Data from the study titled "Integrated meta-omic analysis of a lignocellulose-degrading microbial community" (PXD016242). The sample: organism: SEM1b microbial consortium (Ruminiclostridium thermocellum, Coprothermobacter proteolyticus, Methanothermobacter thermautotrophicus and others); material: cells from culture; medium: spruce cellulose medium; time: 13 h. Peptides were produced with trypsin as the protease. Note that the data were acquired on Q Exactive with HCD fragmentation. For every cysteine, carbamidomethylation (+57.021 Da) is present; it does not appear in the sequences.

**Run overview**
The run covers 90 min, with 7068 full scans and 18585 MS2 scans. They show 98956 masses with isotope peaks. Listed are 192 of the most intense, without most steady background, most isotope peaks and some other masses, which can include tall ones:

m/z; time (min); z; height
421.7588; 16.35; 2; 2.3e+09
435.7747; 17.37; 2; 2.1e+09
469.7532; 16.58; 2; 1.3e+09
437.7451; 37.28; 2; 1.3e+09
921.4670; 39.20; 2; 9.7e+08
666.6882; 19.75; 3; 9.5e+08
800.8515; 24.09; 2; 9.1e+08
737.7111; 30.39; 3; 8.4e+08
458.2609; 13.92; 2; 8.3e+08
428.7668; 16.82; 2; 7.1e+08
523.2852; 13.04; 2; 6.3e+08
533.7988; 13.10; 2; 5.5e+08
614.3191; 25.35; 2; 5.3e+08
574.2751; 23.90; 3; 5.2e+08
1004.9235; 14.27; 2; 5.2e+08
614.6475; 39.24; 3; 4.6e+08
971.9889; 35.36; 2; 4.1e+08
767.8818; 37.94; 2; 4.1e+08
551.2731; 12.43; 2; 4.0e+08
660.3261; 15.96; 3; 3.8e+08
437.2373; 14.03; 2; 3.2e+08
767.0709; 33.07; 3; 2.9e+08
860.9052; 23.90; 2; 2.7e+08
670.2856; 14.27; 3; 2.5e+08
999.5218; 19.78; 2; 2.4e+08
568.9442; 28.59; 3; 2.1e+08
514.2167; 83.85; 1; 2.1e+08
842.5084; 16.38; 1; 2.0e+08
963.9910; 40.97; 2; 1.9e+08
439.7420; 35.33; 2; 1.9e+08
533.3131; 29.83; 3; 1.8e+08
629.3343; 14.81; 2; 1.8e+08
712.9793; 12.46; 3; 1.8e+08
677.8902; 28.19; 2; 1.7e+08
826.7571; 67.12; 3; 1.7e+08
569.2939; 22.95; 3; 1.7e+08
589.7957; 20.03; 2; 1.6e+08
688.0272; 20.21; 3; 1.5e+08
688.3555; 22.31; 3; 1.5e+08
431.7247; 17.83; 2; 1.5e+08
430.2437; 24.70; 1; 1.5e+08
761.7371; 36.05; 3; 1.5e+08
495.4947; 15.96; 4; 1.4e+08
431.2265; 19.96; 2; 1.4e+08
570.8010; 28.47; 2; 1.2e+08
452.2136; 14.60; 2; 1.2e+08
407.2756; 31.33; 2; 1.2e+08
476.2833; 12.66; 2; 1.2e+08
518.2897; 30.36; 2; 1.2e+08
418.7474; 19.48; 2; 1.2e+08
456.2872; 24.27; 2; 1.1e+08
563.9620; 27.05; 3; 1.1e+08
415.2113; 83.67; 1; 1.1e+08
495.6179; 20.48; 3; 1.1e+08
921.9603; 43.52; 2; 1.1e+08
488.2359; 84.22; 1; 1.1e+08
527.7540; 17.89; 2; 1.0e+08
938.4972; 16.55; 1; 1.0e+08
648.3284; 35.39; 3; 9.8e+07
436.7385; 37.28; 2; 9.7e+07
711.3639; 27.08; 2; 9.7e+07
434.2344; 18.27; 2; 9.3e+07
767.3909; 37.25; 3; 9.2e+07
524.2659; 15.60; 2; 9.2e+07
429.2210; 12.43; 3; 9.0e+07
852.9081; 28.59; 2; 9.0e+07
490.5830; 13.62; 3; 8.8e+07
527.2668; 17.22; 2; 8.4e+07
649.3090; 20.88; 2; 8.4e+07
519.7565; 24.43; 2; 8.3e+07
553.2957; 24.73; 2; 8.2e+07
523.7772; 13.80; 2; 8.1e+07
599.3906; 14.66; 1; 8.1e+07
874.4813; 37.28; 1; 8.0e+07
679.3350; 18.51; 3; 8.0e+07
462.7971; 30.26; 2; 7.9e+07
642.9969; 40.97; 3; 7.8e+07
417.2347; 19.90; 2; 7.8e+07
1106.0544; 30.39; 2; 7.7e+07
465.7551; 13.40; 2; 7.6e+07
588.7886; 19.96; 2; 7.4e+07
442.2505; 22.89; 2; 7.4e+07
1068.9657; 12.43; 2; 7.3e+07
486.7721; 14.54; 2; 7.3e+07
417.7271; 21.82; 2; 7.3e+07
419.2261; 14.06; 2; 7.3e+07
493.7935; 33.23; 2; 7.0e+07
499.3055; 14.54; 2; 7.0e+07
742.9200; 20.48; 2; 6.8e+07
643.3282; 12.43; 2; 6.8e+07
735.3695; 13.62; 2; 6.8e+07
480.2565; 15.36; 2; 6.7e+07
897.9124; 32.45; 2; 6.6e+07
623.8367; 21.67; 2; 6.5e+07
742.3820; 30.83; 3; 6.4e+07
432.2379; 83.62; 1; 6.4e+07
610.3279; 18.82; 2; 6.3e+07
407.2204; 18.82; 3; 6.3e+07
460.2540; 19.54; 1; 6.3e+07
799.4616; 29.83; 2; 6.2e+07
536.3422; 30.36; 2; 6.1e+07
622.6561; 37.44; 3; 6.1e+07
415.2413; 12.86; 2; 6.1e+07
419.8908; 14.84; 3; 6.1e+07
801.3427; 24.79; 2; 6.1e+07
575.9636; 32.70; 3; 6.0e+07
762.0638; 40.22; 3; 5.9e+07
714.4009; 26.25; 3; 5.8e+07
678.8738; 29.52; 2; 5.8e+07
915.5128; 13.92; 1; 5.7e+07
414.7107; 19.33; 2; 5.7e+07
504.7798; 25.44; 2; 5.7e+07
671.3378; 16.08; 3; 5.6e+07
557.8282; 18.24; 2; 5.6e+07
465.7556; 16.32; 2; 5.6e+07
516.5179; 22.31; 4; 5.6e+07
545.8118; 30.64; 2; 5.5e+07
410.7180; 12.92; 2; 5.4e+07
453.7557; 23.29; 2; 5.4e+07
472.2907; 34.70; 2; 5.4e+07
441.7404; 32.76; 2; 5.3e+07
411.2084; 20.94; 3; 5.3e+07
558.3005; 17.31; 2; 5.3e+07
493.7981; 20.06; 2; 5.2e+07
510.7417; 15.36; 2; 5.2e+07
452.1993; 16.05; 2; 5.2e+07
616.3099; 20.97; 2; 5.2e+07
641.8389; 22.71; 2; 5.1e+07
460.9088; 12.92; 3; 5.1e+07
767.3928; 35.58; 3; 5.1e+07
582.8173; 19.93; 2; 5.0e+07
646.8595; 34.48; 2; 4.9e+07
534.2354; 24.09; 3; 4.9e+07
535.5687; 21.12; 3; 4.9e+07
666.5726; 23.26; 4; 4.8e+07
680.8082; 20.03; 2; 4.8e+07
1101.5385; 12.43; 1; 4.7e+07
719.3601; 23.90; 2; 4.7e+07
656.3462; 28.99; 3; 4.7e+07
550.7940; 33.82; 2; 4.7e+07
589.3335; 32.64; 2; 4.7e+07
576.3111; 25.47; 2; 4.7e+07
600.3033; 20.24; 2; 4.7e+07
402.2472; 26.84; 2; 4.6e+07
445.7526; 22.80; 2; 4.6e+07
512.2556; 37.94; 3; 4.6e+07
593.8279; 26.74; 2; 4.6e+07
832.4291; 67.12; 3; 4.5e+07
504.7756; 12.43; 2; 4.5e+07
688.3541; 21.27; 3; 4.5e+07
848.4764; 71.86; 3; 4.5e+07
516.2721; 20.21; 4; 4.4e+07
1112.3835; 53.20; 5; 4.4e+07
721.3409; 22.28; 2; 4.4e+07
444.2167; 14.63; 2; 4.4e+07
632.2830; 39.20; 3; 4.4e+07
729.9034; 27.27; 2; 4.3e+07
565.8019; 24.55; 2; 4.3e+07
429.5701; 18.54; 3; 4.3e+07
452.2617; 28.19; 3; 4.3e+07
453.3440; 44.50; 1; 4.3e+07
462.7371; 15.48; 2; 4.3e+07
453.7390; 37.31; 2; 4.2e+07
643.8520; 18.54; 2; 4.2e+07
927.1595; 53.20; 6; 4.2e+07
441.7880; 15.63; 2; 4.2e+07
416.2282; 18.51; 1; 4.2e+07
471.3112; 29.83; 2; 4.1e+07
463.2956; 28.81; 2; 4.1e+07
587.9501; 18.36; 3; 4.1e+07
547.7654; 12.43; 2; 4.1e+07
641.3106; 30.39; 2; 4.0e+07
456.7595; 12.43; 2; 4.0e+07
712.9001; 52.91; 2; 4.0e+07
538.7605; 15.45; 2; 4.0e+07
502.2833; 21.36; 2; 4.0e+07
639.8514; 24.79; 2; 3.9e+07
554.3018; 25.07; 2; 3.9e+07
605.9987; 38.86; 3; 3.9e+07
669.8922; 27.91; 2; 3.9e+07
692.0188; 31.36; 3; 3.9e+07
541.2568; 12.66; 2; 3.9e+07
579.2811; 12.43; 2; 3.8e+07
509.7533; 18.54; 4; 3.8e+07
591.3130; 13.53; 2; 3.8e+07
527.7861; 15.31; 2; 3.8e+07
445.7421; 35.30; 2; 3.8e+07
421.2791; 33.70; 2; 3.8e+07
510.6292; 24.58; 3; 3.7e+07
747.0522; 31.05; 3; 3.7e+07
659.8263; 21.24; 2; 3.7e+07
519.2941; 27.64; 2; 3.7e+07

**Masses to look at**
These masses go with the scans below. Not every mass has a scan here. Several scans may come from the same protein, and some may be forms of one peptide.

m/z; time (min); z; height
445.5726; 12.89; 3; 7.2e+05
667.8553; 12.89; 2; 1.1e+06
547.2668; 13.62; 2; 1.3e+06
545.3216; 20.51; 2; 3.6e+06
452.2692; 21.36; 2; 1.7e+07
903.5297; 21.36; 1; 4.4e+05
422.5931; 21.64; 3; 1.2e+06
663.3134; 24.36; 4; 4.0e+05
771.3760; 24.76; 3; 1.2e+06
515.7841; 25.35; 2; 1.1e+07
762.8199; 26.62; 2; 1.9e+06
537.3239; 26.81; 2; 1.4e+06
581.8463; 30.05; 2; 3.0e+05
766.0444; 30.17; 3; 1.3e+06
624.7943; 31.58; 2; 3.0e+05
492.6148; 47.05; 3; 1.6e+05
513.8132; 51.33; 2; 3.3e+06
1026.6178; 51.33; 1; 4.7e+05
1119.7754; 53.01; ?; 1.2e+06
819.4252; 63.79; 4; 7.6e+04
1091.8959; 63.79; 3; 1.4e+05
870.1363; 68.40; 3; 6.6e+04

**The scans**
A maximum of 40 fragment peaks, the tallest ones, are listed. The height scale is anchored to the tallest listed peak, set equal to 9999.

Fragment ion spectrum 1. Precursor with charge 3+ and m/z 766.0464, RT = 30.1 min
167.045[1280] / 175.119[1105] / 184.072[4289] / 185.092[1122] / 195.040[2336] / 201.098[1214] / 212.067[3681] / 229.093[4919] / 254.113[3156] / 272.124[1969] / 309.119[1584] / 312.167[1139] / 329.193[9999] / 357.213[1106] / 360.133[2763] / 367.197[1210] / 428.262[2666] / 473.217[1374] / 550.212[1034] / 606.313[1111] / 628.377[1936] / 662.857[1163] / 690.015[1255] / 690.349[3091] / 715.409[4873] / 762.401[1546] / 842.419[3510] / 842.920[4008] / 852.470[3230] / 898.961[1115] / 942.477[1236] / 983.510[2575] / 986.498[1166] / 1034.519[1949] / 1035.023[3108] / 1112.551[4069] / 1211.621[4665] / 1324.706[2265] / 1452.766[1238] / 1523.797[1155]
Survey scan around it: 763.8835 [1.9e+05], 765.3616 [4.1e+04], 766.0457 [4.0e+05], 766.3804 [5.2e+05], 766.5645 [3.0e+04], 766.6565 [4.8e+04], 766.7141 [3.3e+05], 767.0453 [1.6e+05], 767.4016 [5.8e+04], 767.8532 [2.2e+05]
Peak assignments: 175.12: y1; 329.19: y3; 428.26: y4; 628.38: y6; 715.41: y7; 852.47: y8; 983.51: y9; 1112.55: y10; 1211.62: y11; 606.31: y11^2; 1324.71: y12; 662.86: y12^2; 1452.77: y13; 1523.80: y14; 762.40: y14^2; 842.42: y15^2; 898.96: y16^2; 942.48: y17^2; 1034.52: y19^2; 690.02: y19^3; 229.09: b2; 312.17: y3-NH3; 212.07: b2-NH3; 309.12: b3-NH3; 201.10: a2; 185.09: int. PS; 254.11: int. PSS-H2O; 272.12: int. PSS; 360.13: int. CAQ; 473.22: int. ICAQ; 842.92: y15^2 isotope; 1035.02: y19^2 isotope
Match: NNPSSICAQIVEMHSSIVPGR, almost certain, 99%
From: LUD domain-containing protein (Cthe_0762, A3DDG8, Acetivibrio thermocellus)

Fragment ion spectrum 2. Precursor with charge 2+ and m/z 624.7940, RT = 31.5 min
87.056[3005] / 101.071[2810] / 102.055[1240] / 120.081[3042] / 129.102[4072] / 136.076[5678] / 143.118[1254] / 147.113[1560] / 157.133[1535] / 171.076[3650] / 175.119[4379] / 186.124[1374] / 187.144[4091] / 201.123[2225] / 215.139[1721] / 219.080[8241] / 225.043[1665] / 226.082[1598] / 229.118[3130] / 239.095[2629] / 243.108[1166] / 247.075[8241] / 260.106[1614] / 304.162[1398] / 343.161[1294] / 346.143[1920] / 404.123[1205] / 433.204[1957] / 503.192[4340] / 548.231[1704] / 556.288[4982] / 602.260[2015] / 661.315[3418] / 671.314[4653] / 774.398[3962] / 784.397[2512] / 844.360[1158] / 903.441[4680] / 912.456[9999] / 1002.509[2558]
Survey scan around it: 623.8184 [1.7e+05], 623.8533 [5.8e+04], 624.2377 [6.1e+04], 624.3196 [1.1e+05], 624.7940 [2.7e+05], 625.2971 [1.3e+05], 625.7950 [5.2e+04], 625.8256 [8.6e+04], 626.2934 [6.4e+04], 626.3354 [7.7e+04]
Peak assignments: 175.12: y1; 304.16: y2; 433.20: y3; 548.23: y4; 661.32: y5; 774.40: y6; 903.44: y7; 1002.51: y8; 247.08: b2; 346.14: b3; 219.08: a2; 102.06: immonium E
Match: DMVEIIDEER, almost certain, 99%
From: CRISPR-associated transcriptional regulator Csa3 (HA285_08035, A0A7J4MXR6, Methanothermobacter thermautotrophicus)

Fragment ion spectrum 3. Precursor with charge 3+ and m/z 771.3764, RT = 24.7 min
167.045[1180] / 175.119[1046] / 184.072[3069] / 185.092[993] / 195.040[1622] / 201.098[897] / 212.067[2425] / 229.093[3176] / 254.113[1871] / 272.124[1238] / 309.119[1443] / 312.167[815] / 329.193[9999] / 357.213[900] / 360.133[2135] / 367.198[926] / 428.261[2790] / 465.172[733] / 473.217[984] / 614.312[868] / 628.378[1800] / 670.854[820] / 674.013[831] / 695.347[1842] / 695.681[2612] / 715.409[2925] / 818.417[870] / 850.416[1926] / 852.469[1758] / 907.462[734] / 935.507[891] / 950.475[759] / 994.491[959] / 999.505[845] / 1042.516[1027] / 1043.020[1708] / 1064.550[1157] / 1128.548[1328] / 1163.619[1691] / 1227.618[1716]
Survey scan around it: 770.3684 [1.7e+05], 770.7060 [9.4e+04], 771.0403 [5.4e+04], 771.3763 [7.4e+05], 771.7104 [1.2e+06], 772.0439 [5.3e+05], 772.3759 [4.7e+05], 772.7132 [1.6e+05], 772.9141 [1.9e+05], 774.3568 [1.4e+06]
Against scan 1, the neutral mass is about 15.99 Da heavier. Shared peaks include that scan's b2, y1, y3, y4, y6, y7 and y8. Shifted by that mass, divided by the ion's charge: scan 1's y9 to 999.51, y10 to 1128.55, y11 to 1227.62, y11^2 to 614.31, y12^2 to 670.85.
Peak assignments: 175.12: y1; 329.19: y3; 428.26: y4; 628.38: y6; 715.41: y7; 852.47: y8; 999.51: y9; 1128.55: y10; 1227.62: y11; 614.31: y11^2; 670.85: y12^2; 850.42: y15^2; 950.48: y17^2; 1042.52: y19^2; 695.35: y19^3; 229.09: b2; 312.17: y3-NH3; 935.51: y9-CH4SO; 1064.55: y10-CH4SO; 1163.62: y11-CH4SO; 818.42: y15-CH4SO^2; 212.07: b2-NH3; 309.12: b3-NH3; 201.10: a2; 185.09: int. PS; 254.11: int. PSS-H2O; 272.12: int. PSS; 360.13: int. CAQ; 473.22: int. ICAQ; 695.68: y19^3 isotope; 1043.02: y19^2 isotope
Match: NNPSSICAQIVEM[+15.9949]HSSIVPGR, almost certain, 99%
From: LUD domain-containing protein (Cthe_0762, A3DDG8, Acetivibrio thermocellus)

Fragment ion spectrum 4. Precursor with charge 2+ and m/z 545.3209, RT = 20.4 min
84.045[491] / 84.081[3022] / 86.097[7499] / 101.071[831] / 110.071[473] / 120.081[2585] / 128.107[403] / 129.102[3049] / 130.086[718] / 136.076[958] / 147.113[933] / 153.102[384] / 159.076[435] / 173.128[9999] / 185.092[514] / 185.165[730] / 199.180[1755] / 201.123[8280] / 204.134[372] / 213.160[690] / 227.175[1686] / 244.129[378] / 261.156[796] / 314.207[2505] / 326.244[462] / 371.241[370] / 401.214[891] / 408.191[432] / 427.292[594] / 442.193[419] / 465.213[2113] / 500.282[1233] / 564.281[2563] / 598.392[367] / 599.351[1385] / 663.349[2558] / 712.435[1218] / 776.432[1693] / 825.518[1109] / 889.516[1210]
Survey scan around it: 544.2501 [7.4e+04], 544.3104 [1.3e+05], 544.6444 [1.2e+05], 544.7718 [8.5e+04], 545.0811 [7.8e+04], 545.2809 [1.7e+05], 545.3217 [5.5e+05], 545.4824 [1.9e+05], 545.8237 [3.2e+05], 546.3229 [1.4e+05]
Peak assignments: 147.11: y1; 261.16: y2; 408.19: y3; 465.21: y4; 564.28: y5; 663.35: y6; 776.43: y7; 889.52: y8; 201.12: b2; 314.21: b3; 427.29: b4; 129.10: y1-H2O; 130.09: y1-NH3; 244.13: y2-NH3; 401.21: y4-CH4SO; 500.28: y5-CH4SO; 599.35: y6-CH4SO; 712.44: y7-CH4SO; 825.52: y8-CH4SO; 173.13: a2; 185.17: int. VI-CO; 199.18: int. IL-CO; 213.16: int. VI; 227.18: int. IL; 326.24: int. VIL; 84.08: immonium K-NH3; 86.10: immonium L/I
Match: TVILVVGM[+15.9949]NK, almost certain, 99%
From: LUD domain-containing protein (Cthe_0762, A3DDG8, Acetivibrio thermocellus)

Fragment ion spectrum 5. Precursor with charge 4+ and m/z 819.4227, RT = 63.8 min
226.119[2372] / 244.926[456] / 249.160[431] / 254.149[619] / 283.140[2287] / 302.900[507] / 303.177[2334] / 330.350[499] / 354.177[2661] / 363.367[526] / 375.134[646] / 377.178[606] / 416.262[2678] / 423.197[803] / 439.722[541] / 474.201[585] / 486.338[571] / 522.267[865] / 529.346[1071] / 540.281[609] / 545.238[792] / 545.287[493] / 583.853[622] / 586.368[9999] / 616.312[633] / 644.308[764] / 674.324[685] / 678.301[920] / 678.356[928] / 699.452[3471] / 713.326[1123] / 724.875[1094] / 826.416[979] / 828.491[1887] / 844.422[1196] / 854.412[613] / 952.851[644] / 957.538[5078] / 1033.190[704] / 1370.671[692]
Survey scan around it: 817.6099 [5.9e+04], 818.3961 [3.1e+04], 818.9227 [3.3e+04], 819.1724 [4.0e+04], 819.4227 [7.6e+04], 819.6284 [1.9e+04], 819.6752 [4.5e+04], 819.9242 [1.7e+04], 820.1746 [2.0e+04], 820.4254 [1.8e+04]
Peak assignments: 303.18: y2; 416.26: y3; 529.35: y4; 586.37: y5; 699.45: y6; 828.49: y7; 957.54: y8; 644.31: b6; 844.42: b8; 713.33: b7-H2O; 826.42: b8-H2O; 616.31: a6; 226.12: int. PQ; 283.14: int. PQG; 354.18: int. PQGA; 474.20: int. ECAL; 540.28: int. PQGASV
Match: AVECALSLIPQGASVAWGGSM[+15.9949]TLEEIGLIQR with an M+2 precursor, more likely than not, 70%; alternatively AVECALSLIPQGASVAW[+15.9949]GGSMTLEEIGLIQR with an M+2 precursor, less likely, 15%
From: LUD domain-containing protein (Cthe_0762, A3DDG8, Acetivibrio thermocellus)

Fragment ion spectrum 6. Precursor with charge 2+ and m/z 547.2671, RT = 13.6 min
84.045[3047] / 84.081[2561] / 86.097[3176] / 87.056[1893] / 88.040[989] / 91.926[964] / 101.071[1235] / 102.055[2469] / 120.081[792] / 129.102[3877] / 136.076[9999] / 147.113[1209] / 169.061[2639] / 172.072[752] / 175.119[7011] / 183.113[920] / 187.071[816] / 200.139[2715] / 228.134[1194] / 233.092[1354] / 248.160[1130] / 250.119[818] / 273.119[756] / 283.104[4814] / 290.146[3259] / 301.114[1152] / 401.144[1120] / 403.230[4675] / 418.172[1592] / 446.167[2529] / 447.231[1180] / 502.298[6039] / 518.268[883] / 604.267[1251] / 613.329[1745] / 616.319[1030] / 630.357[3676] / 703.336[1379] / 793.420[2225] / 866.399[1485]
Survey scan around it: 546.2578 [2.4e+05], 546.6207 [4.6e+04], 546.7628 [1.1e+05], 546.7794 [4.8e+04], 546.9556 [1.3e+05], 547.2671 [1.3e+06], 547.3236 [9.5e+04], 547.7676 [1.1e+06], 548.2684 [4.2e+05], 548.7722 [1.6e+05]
Peak assignments: 175.12: y1; 290.15: y2; 403.23: y3; 502.30: y4; 630.36: y5; 793.42: y6; 187.07: b2; 301.11: b3; 613.33: y5-NH3; 169.06: b2-H2O; 283.10: b3-H2O; 446.17: b4-H2O; 102.06: a1; 273.12: a3; 172.07: int. GN; 200.14: int. QV-CO; 228.13: int. QV; 84.05: immonium E-H2O; 86.10: immonium L/I; 87.06: immonium N; 88.04: immonium D; 101.07: immonium Q; 136.08: immonium Y
Match: EGNYQVIDR, almost certain, 99%
From: LUD domain-containing protein (Cthe_0762, A3DDG8, Acetivibrio thermocellus)

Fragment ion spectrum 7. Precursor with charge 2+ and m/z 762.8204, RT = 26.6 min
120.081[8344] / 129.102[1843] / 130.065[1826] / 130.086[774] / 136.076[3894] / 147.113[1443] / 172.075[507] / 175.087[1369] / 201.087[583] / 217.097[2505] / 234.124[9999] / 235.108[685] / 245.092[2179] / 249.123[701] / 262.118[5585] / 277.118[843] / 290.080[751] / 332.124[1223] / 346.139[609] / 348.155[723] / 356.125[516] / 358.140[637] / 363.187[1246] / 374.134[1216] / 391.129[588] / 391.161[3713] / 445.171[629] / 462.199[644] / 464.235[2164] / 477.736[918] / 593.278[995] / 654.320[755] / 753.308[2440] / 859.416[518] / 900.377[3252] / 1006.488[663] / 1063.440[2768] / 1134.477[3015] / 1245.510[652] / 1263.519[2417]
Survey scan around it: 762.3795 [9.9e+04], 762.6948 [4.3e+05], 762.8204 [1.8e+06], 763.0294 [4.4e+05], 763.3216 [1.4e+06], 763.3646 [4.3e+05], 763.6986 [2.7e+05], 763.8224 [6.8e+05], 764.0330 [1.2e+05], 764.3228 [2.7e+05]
Peak assignments: 147.11: y1; 363.19: y3; 464.24: y4; 593.28: y5; 753.31: y6; 900.38: y7; 1063.44: y8; 1134.48: y9; 1263.52: y10; 262.12: b2; 391.16: b3; 462.20: b4; 129.10: y1-H2O; 130.09: y1-NH3; 1245.51: y10-H2O; 245.09: b2-NH3; 374.13: b3-NH3; 445.17: b4-NH3; 234.12: a2; 201.09: int. EA; 235.11: int. AY; 249.12: int. FE-CO; 277.12: int. FE; 290.08: int. CE; 348.16: int. FEA; 391.13: int. CET; 120.08: immonium F; 136.08: immonium Y
Match: NFEAYFCETSEK, almost certain, 99%
From: LUD domain-containing protein (Cthe_0762, A3DDG8, Acetivibrio thermocellus)

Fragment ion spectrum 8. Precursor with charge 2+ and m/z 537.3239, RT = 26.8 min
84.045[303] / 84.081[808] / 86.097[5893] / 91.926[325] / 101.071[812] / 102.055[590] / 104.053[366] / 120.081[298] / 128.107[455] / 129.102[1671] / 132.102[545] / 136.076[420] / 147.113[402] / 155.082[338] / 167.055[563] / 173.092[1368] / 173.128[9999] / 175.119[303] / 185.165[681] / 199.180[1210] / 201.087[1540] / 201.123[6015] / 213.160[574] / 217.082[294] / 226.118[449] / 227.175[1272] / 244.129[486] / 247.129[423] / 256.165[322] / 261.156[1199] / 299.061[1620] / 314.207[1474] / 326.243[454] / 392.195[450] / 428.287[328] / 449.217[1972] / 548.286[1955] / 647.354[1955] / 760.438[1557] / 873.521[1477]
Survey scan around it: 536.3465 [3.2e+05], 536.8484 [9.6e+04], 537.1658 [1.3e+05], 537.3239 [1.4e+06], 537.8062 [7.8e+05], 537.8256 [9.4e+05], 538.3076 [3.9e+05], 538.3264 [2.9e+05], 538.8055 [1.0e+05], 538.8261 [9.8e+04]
Against scan 4, the neutral mass is about 15.99 Da lighter. The peaks in common include that scan's b2, b3, y1 and y2. Moved by the same mass: that scan's y3 to 392.20, y4 to 449.22, y5 to 548.29, y6 to 647.35, y7 to 760.44.
Peak assignments: 147.11: y1; 261.16: y2; 392.20: y3; 449.22: y4; 548.29: y5; 647.35: y6; 760.44: y7; 873.52: y8; 201.12: b2; 314.21: b3; 129.10: y1-H2O; 244.13: y2-NH3; 173.13: a2; 185.17: int. VI-CO; 199.18: int. IL-CO; 213.16: int. VI; 227.18: int. IL; 256.17: int. VVG; 326.24: int. VIL; 84.08: immonium K-NH3; 86.10: immonium L/I; 104.05: immonium M
Match: TVILVVGMNK, almost certain, 99%
From: LUD domain-containing protein (Cthe_0762, A3DDG8, Acetivibrio thermocellus)

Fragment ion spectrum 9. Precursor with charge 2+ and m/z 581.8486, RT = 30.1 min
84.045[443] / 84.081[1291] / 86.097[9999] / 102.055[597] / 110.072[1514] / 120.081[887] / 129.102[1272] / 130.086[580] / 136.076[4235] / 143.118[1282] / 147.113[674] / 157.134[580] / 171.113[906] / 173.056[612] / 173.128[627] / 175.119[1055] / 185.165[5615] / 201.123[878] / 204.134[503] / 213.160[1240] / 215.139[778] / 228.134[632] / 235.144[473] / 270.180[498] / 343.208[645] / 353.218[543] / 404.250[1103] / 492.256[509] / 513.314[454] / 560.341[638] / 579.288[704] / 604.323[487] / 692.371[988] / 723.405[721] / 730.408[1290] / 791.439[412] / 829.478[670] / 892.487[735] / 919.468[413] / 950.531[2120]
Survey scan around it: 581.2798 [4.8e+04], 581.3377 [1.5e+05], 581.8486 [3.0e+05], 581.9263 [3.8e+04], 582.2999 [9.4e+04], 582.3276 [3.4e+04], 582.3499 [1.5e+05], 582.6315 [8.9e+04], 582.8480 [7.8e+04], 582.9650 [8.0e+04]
Peak assignments: 147.11: y1; 204.13: y2; 404.25: y4; 560.34: y6; 723.41: y7; 950.53: y10; 213.16: b2; 270.18: b3; 129.10: y1-H2O; 130.09: y1-NH3; 185.17: a2; 173.13: int. SL-CO; 201.12: int. SL; 228.13: int. GGL; 84.08: immonium K-NH3; 86.10: immonium L/I; 136.08: immonium Y
Match: LVGGLYGVSLGK, almost certain, 99%
From: Leucyl/phenylalanyl-tRNA--protein transferase (aat, A3DES1, Acetivibrio thermocellus)
Probably co-isolated: GLVTVLSGPYR (2+), giving 171.11: b2; 175.12: y1; 492.26: y4; 579.29: y5; 692.37: y6; 791.44: y7; 892.49: y8

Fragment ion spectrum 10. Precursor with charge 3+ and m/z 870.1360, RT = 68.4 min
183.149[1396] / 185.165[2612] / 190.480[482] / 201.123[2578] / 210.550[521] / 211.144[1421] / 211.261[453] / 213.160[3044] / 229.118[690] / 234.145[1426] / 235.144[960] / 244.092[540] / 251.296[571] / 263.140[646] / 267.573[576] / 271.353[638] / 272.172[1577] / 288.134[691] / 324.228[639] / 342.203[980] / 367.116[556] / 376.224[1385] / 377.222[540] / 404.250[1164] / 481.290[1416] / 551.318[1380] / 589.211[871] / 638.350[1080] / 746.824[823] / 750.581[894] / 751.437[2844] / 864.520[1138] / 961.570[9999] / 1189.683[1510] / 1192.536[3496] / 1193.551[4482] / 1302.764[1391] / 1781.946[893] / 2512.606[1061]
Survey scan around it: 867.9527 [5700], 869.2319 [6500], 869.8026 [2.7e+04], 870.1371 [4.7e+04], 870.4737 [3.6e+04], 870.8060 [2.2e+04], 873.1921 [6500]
Peak assignments: 234.15: y2; 404.25: y4; 551.32: y5; 638.35: y6; 751.44: y7; 864.52: y8; 961.57: y9; 481.29: y9^2; 1189.68: y11; 1302.76: y12; 213.16: b2; 376.22: b3; 1192.54: b10; 185.17: a2; 183.15: int. LP-CO; 201.12: int. VT; 211.14: int. LP; 229.12: int. ID; 235.14: int. VY-CO; 244.09: int. NE; 263.14: int. VY; 324.23: int. LPI; 342.20: int. LID
Match: IVYVTEEDNELIDLPILSFGISK with an M+1 precursor, almost certain, 99%
From: CRISPR-associated transcriptional regulator Csa3 (HA285_08035, A0A7J4MXR6, Methanothermobacter thermautotrophicus)

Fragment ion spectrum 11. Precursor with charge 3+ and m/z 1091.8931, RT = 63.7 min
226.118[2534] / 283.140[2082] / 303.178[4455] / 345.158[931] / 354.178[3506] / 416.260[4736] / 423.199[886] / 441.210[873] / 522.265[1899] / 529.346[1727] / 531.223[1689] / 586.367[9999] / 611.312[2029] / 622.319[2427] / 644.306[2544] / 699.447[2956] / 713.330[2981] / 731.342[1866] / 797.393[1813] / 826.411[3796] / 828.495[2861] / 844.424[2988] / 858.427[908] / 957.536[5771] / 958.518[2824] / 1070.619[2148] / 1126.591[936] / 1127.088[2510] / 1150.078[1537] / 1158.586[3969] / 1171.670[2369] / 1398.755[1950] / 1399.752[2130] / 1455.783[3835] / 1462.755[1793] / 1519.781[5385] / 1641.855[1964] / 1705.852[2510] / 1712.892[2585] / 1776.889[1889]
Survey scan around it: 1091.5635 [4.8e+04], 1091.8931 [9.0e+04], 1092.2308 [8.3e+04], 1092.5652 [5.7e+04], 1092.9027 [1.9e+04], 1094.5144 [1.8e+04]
Peak assignments: 303.18: y2; 416.26: y3; 529.35: y4; 586.37: y5; 699.45: y6; 828.50: y7; 957.54: y8; 1070.62: y9; 1171.67: y10; 1462.76: y13; 1519.78: y14; 1705.85: y15; 1776.89: y16; 1158.59: y22^2; 531.22: b5; 644.31: b6; 731.34: b7; 844.42: b8; 1398.76: y13-CH4SO; 1455.78: y14-CH4SO; 1641.86: y15-CH4SO; 1712.89: y16-CH4SO; 1126.59: y22-CH4SO^2; 1150.08: y22-NH3^2; 713.33: b7-H2O; 826.41: b8-H2O; 226.12: int. PQ; 283.14: int. PQG; 345.16: int. CAL; 354.18: int. PQGA; 441.21: int. PQGAS; 1127.09: y22-CH4SO^2 isotope; 1399.75: y13-CH4SO isotope
Match: AVECALSLIPQGASVAWGGSM[+15.9949]TLEEIGLIQR with an M+1 precursor, almost certain, 99%
From: LUD domain-containing protein (Cthe_0762, A3DDG8, Acetivibrio thermocellus)

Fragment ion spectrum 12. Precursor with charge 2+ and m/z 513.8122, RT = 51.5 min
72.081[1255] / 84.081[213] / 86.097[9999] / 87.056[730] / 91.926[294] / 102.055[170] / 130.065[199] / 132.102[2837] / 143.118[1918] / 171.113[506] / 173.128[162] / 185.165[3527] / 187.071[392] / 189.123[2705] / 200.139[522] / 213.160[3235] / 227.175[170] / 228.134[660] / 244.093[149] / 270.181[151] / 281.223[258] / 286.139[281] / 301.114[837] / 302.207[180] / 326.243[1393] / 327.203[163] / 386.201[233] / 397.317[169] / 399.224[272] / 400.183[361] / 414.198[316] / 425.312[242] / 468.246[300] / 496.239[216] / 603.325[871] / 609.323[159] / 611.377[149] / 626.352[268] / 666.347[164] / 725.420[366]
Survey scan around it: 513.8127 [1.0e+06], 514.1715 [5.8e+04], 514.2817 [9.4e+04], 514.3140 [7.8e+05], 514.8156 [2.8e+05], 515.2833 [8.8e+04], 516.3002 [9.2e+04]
Peak assignments: 132.10: y1; 189.12: y2; 302.21: y3; 213.16: b2; 326.24: b3; 425.31: b4; 611.38: b6; 725.42: b7; 171.11: y2-H2O; 399.22: y4-NH3; 185.17: a2; 397.32: a4; 187.07: int. GE; 200.14: int. NL-CO; 227.18: int. IL; 228.13: int. NL; 244.09: int. EN; 270.18: int. LVG; 286.14: int. VGE; 301.11: int. GEN; 400.18: int. VGEN; 414.20: int. GENL; 72.08: immonium V; 86.10: immonium L/I; 87.06: immonium N; 102.06: immonium E
Match: VILVGENLGL, almost certain, 99%
From: LUD domain-containing protein (Cthe_0762, A3DDG8, Acetivibrio thermocellus)

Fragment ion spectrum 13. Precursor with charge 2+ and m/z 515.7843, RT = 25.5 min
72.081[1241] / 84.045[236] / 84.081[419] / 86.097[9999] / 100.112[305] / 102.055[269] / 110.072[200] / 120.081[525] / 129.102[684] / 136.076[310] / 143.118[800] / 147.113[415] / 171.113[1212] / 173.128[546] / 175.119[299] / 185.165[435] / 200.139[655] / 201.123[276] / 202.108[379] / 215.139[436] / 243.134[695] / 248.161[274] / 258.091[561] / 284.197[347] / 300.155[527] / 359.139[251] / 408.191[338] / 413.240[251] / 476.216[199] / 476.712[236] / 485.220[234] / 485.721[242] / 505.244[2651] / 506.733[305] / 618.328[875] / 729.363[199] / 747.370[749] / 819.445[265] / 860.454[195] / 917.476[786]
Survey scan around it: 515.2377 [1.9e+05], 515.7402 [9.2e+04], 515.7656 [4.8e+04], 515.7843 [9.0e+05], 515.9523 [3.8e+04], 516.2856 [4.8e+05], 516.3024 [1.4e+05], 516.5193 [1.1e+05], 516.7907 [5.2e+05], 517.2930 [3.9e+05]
Peak assignments: 147.11: y1; 248.16: y2; 408.19: y3; 505.24: y4; 618.33: y5; 747.37: y6; 860.45: y7; 917.48: y8; 171.11: b2; 284.20: b3; 413.24: b4; 129.10: y1-H2O; 729.36: y6-H2O; 143.12: a2; 215.14: int. LE-CO; 243.13: int. LE; 258.09: int. PC; 300.16: int. GLE; 359.14: int. PCT; 84.05: immonium E-H2O; 84.08: immonium K-NH3; 86.10: immonium L/I; 102.06: immonium E
Match: LGLELPCTK, almost certain, 99%
From: LUD domain-containing protein (Cthe_0762, A3DDG8, Acetivibrio thermocellus)

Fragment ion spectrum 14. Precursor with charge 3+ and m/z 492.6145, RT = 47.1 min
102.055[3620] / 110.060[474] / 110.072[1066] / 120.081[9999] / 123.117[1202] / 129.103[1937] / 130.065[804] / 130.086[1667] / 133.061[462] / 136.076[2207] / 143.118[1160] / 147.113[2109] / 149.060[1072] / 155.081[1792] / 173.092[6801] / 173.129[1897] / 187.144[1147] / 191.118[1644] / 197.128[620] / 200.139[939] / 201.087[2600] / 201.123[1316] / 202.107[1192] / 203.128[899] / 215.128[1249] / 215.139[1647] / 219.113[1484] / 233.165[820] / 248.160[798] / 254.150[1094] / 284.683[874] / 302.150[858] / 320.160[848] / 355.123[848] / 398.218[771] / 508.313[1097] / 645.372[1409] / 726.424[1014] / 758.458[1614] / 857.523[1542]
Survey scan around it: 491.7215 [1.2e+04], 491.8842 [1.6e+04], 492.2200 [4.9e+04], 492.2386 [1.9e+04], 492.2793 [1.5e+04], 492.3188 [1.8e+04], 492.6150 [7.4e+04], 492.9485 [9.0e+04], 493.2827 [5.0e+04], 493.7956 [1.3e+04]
Peak assignments: 147.11: y1; 248.16: y2; 508.31: y4; 645.37: y5; 758.46: y6; 857.52: y7; 201.09: b2; 129.10: y1-H2O; 130.09: y1-NH3; 173.09: a2; 320.16: a3; 173.13: int. TV-CO; 187.14: int. LT-CO; 191.12: int. FA-CO; 197.13: int. LT-H2O; 201.12: int. TV; 215.14: int. LT; 219.11: int. FA; 398.22: int. LHF; 102.06: immonium E; 110.07: immonium H; 120.08: immonium F
Match: AEFATVVLHFLTK, almost certain, 99%
From: Cell surface glycoprotein 1 (olpB, Q06852, Acetivibrio thermocellus)

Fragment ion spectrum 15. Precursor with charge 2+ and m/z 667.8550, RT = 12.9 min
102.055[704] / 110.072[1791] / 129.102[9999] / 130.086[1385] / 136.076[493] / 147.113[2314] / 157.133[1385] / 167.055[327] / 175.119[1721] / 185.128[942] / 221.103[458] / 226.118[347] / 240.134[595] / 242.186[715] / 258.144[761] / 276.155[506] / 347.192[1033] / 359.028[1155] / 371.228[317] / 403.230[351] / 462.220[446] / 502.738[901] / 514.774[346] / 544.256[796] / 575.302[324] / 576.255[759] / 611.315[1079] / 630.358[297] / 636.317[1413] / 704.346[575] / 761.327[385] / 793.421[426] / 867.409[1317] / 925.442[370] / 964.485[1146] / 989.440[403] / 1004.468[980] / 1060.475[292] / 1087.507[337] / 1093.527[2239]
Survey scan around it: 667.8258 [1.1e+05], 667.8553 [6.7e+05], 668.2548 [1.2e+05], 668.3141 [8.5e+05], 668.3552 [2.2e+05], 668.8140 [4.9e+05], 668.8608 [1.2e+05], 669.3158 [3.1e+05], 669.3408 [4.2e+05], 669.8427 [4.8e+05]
Against scan 6, the neutral mass is about 241.18 Da heavier. Recurring here: scan 6's y1, y3, y5 and y6.
Peak assignments: 175.12: y1; 403.23: y3; 630.36: y5; 793.42: y6; 964.49: y8; 1093.53: y9; 611.32: y10^2; 242.19: b2; 371.23: b3; 514.77: b9-NH3^2; 102.06: immonium E; 136.08: immonium Y
Match: LKEGNYQVIDR, almost certain, 99%
From: LUD domain-containing protein (Cthe_0762, A3DDG8, Acetivibrio thermocellus)
Probably co-isolated: ALM[+15.9949]HYEIDAEK (2+), giving 147.11: y1; 185.13: b2; 276.16: y2; 347.19: y3; 462.22: y4; 575.30: y5; 704.35: y6; 761.33: b6; 867.41: y7; 989.44: b8; 1004.47: y8; 1060.48: b9

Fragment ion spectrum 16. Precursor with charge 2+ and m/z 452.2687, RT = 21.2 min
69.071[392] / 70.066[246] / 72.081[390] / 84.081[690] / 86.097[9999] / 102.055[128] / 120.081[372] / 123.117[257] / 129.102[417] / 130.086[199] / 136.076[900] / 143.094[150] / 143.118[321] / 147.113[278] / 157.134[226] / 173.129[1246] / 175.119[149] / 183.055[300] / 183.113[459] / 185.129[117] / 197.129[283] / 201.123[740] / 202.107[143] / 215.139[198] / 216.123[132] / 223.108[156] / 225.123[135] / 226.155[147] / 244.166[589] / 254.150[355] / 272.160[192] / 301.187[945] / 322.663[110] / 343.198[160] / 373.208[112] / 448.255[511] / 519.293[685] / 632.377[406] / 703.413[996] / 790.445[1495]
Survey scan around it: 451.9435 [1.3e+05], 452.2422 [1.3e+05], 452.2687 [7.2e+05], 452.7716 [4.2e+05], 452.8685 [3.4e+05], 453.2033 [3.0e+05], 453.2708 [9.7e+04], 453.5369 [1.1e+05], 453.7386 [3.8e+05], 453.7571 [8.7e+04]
Peak assignments: 147.11: y1; 244.17: y2; 301.19: y3; 448.26: y4; 519.29: y5; 632.38: y6; 703.41: y7; 790.45: y8; 201.12: b2; 272.16: b3; 129.10: y1-H2O; 130.09: y1-NH3; 226.16: y2-H2O; 183.11: b2-H2O; 254.15: b3-H2O; 173.13: a2; 157.13: int. AI-CO; 185.13: int. AI; 343.20: int. SAIA; 70.07: immonium P; 84.08: immonium K-NH3; 86.10: immonium L/I; 120.08: immonium F
Match: ISAIAFGPK, almost certain, 99%
From: LUD domain-containing protein (Cthe_0762, A3DDG8, Acetivibrio thermocellus)

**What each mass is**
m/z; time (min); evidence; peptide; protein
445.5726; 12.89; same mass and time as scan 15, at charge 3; LKEGNYQVIDR; LUD domain-containing protein (A3DDG8)
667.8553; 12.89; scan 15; LKEGNYQVIDR; LUD domain-containing protein (A3DDG8)
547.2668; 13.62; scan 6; EGNYQVIDR; LUD domain-containing protein (A3DDG8)
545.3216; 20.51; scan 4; TVILVVGM[+15.9949]NK; LUD domain-containing protein (A3DDG8)
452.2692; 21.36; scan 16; ISAIAFGPK; LUD domain-containing protein (A3DDG8)
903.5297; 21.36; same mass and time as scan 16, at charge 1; ISAIAFGPK; LUD domain-containing protein (A3DDG8)
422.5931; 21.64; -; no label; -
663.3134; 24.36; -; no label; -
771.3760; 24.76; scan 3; NNPSSICAQIVEM[+15.9949]HSSIVPGR; LUD domain-containing protein (A3DDG8)
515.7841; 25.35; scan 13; LGLELPCTK; LUD domain-containing protein (A3DDG8)
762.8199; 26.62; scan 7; NFEAYFCETSEK; LUD domain-containing protein (A3DDG8)
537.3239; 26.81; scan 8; TVILVVGMNK; LUD domain-containing protein (A3DDG8)
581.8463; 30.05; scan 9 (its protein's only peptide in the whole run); LVGGLYGVSLGK; aat (rests on one peptide)
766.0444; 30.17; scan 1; NNPSSICAQIVEMHSSIVPGR; LUD domain-containing protein (A3DDG8)
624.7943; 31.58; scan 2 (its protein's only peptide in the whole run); DMVEIIDEER; CRISPR-associated transcriptional regulator Csa3 (A0A7J4MXR6) (rests on one peptide)
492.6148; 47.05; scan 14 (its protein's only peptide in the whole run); AEFATVVLHFLTK; olpB (rests on one peptide)
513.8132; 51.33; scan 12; VILVGENLGL; LUD domain-containing protein (A3DDG8)
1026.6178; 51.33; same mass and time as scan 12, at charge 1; VILVGENLGL; LUD domain-containing protein (A3DDG8)
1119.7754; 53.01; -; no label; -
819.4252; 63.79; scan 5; AVECALSLIPQGASVAWGGSM[+15.9949]TLEEIGLIQR with an M+2 precursor (site uncertain); LUD domain-containing protein (A3DDG8)
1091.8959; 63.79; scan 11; AVECALSLIPQGASVAWGGSM[+15.9949]TLEEIGLIQR with an M+1 precursor; LUD domain-containing protein (A3DDG8)
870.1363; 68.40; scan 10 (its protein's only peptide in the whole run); IVYVTEEDNELIDLPILSFGISK with an M+1 precursor; CRISPR-associated transcriptional regulator Csa3 (A0A7J4MXR6) (rests on one peptide)

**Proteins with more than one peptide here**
- Scans 1, 3, 4, 5, 6, 7, 8, 11, 12, 13, 15 and 16: 9 peptides of LUD domain-containing protein (Cthe_0762, A3DDG8, Acetivibrio thermocellus). These scans cover residues 27-80, 125-143, 167-175, 185-205 and 208-217 of its 217 residues.
- Scans 2 and 10: 2 peptides of CRISPR-associated transcriptional regulator Csa3 (HA285_08035, A0A7J4MXR6, Methanothermobacter thermautotrophicus). These scans cover residues 73-82 and 117-139 of its 198 residues.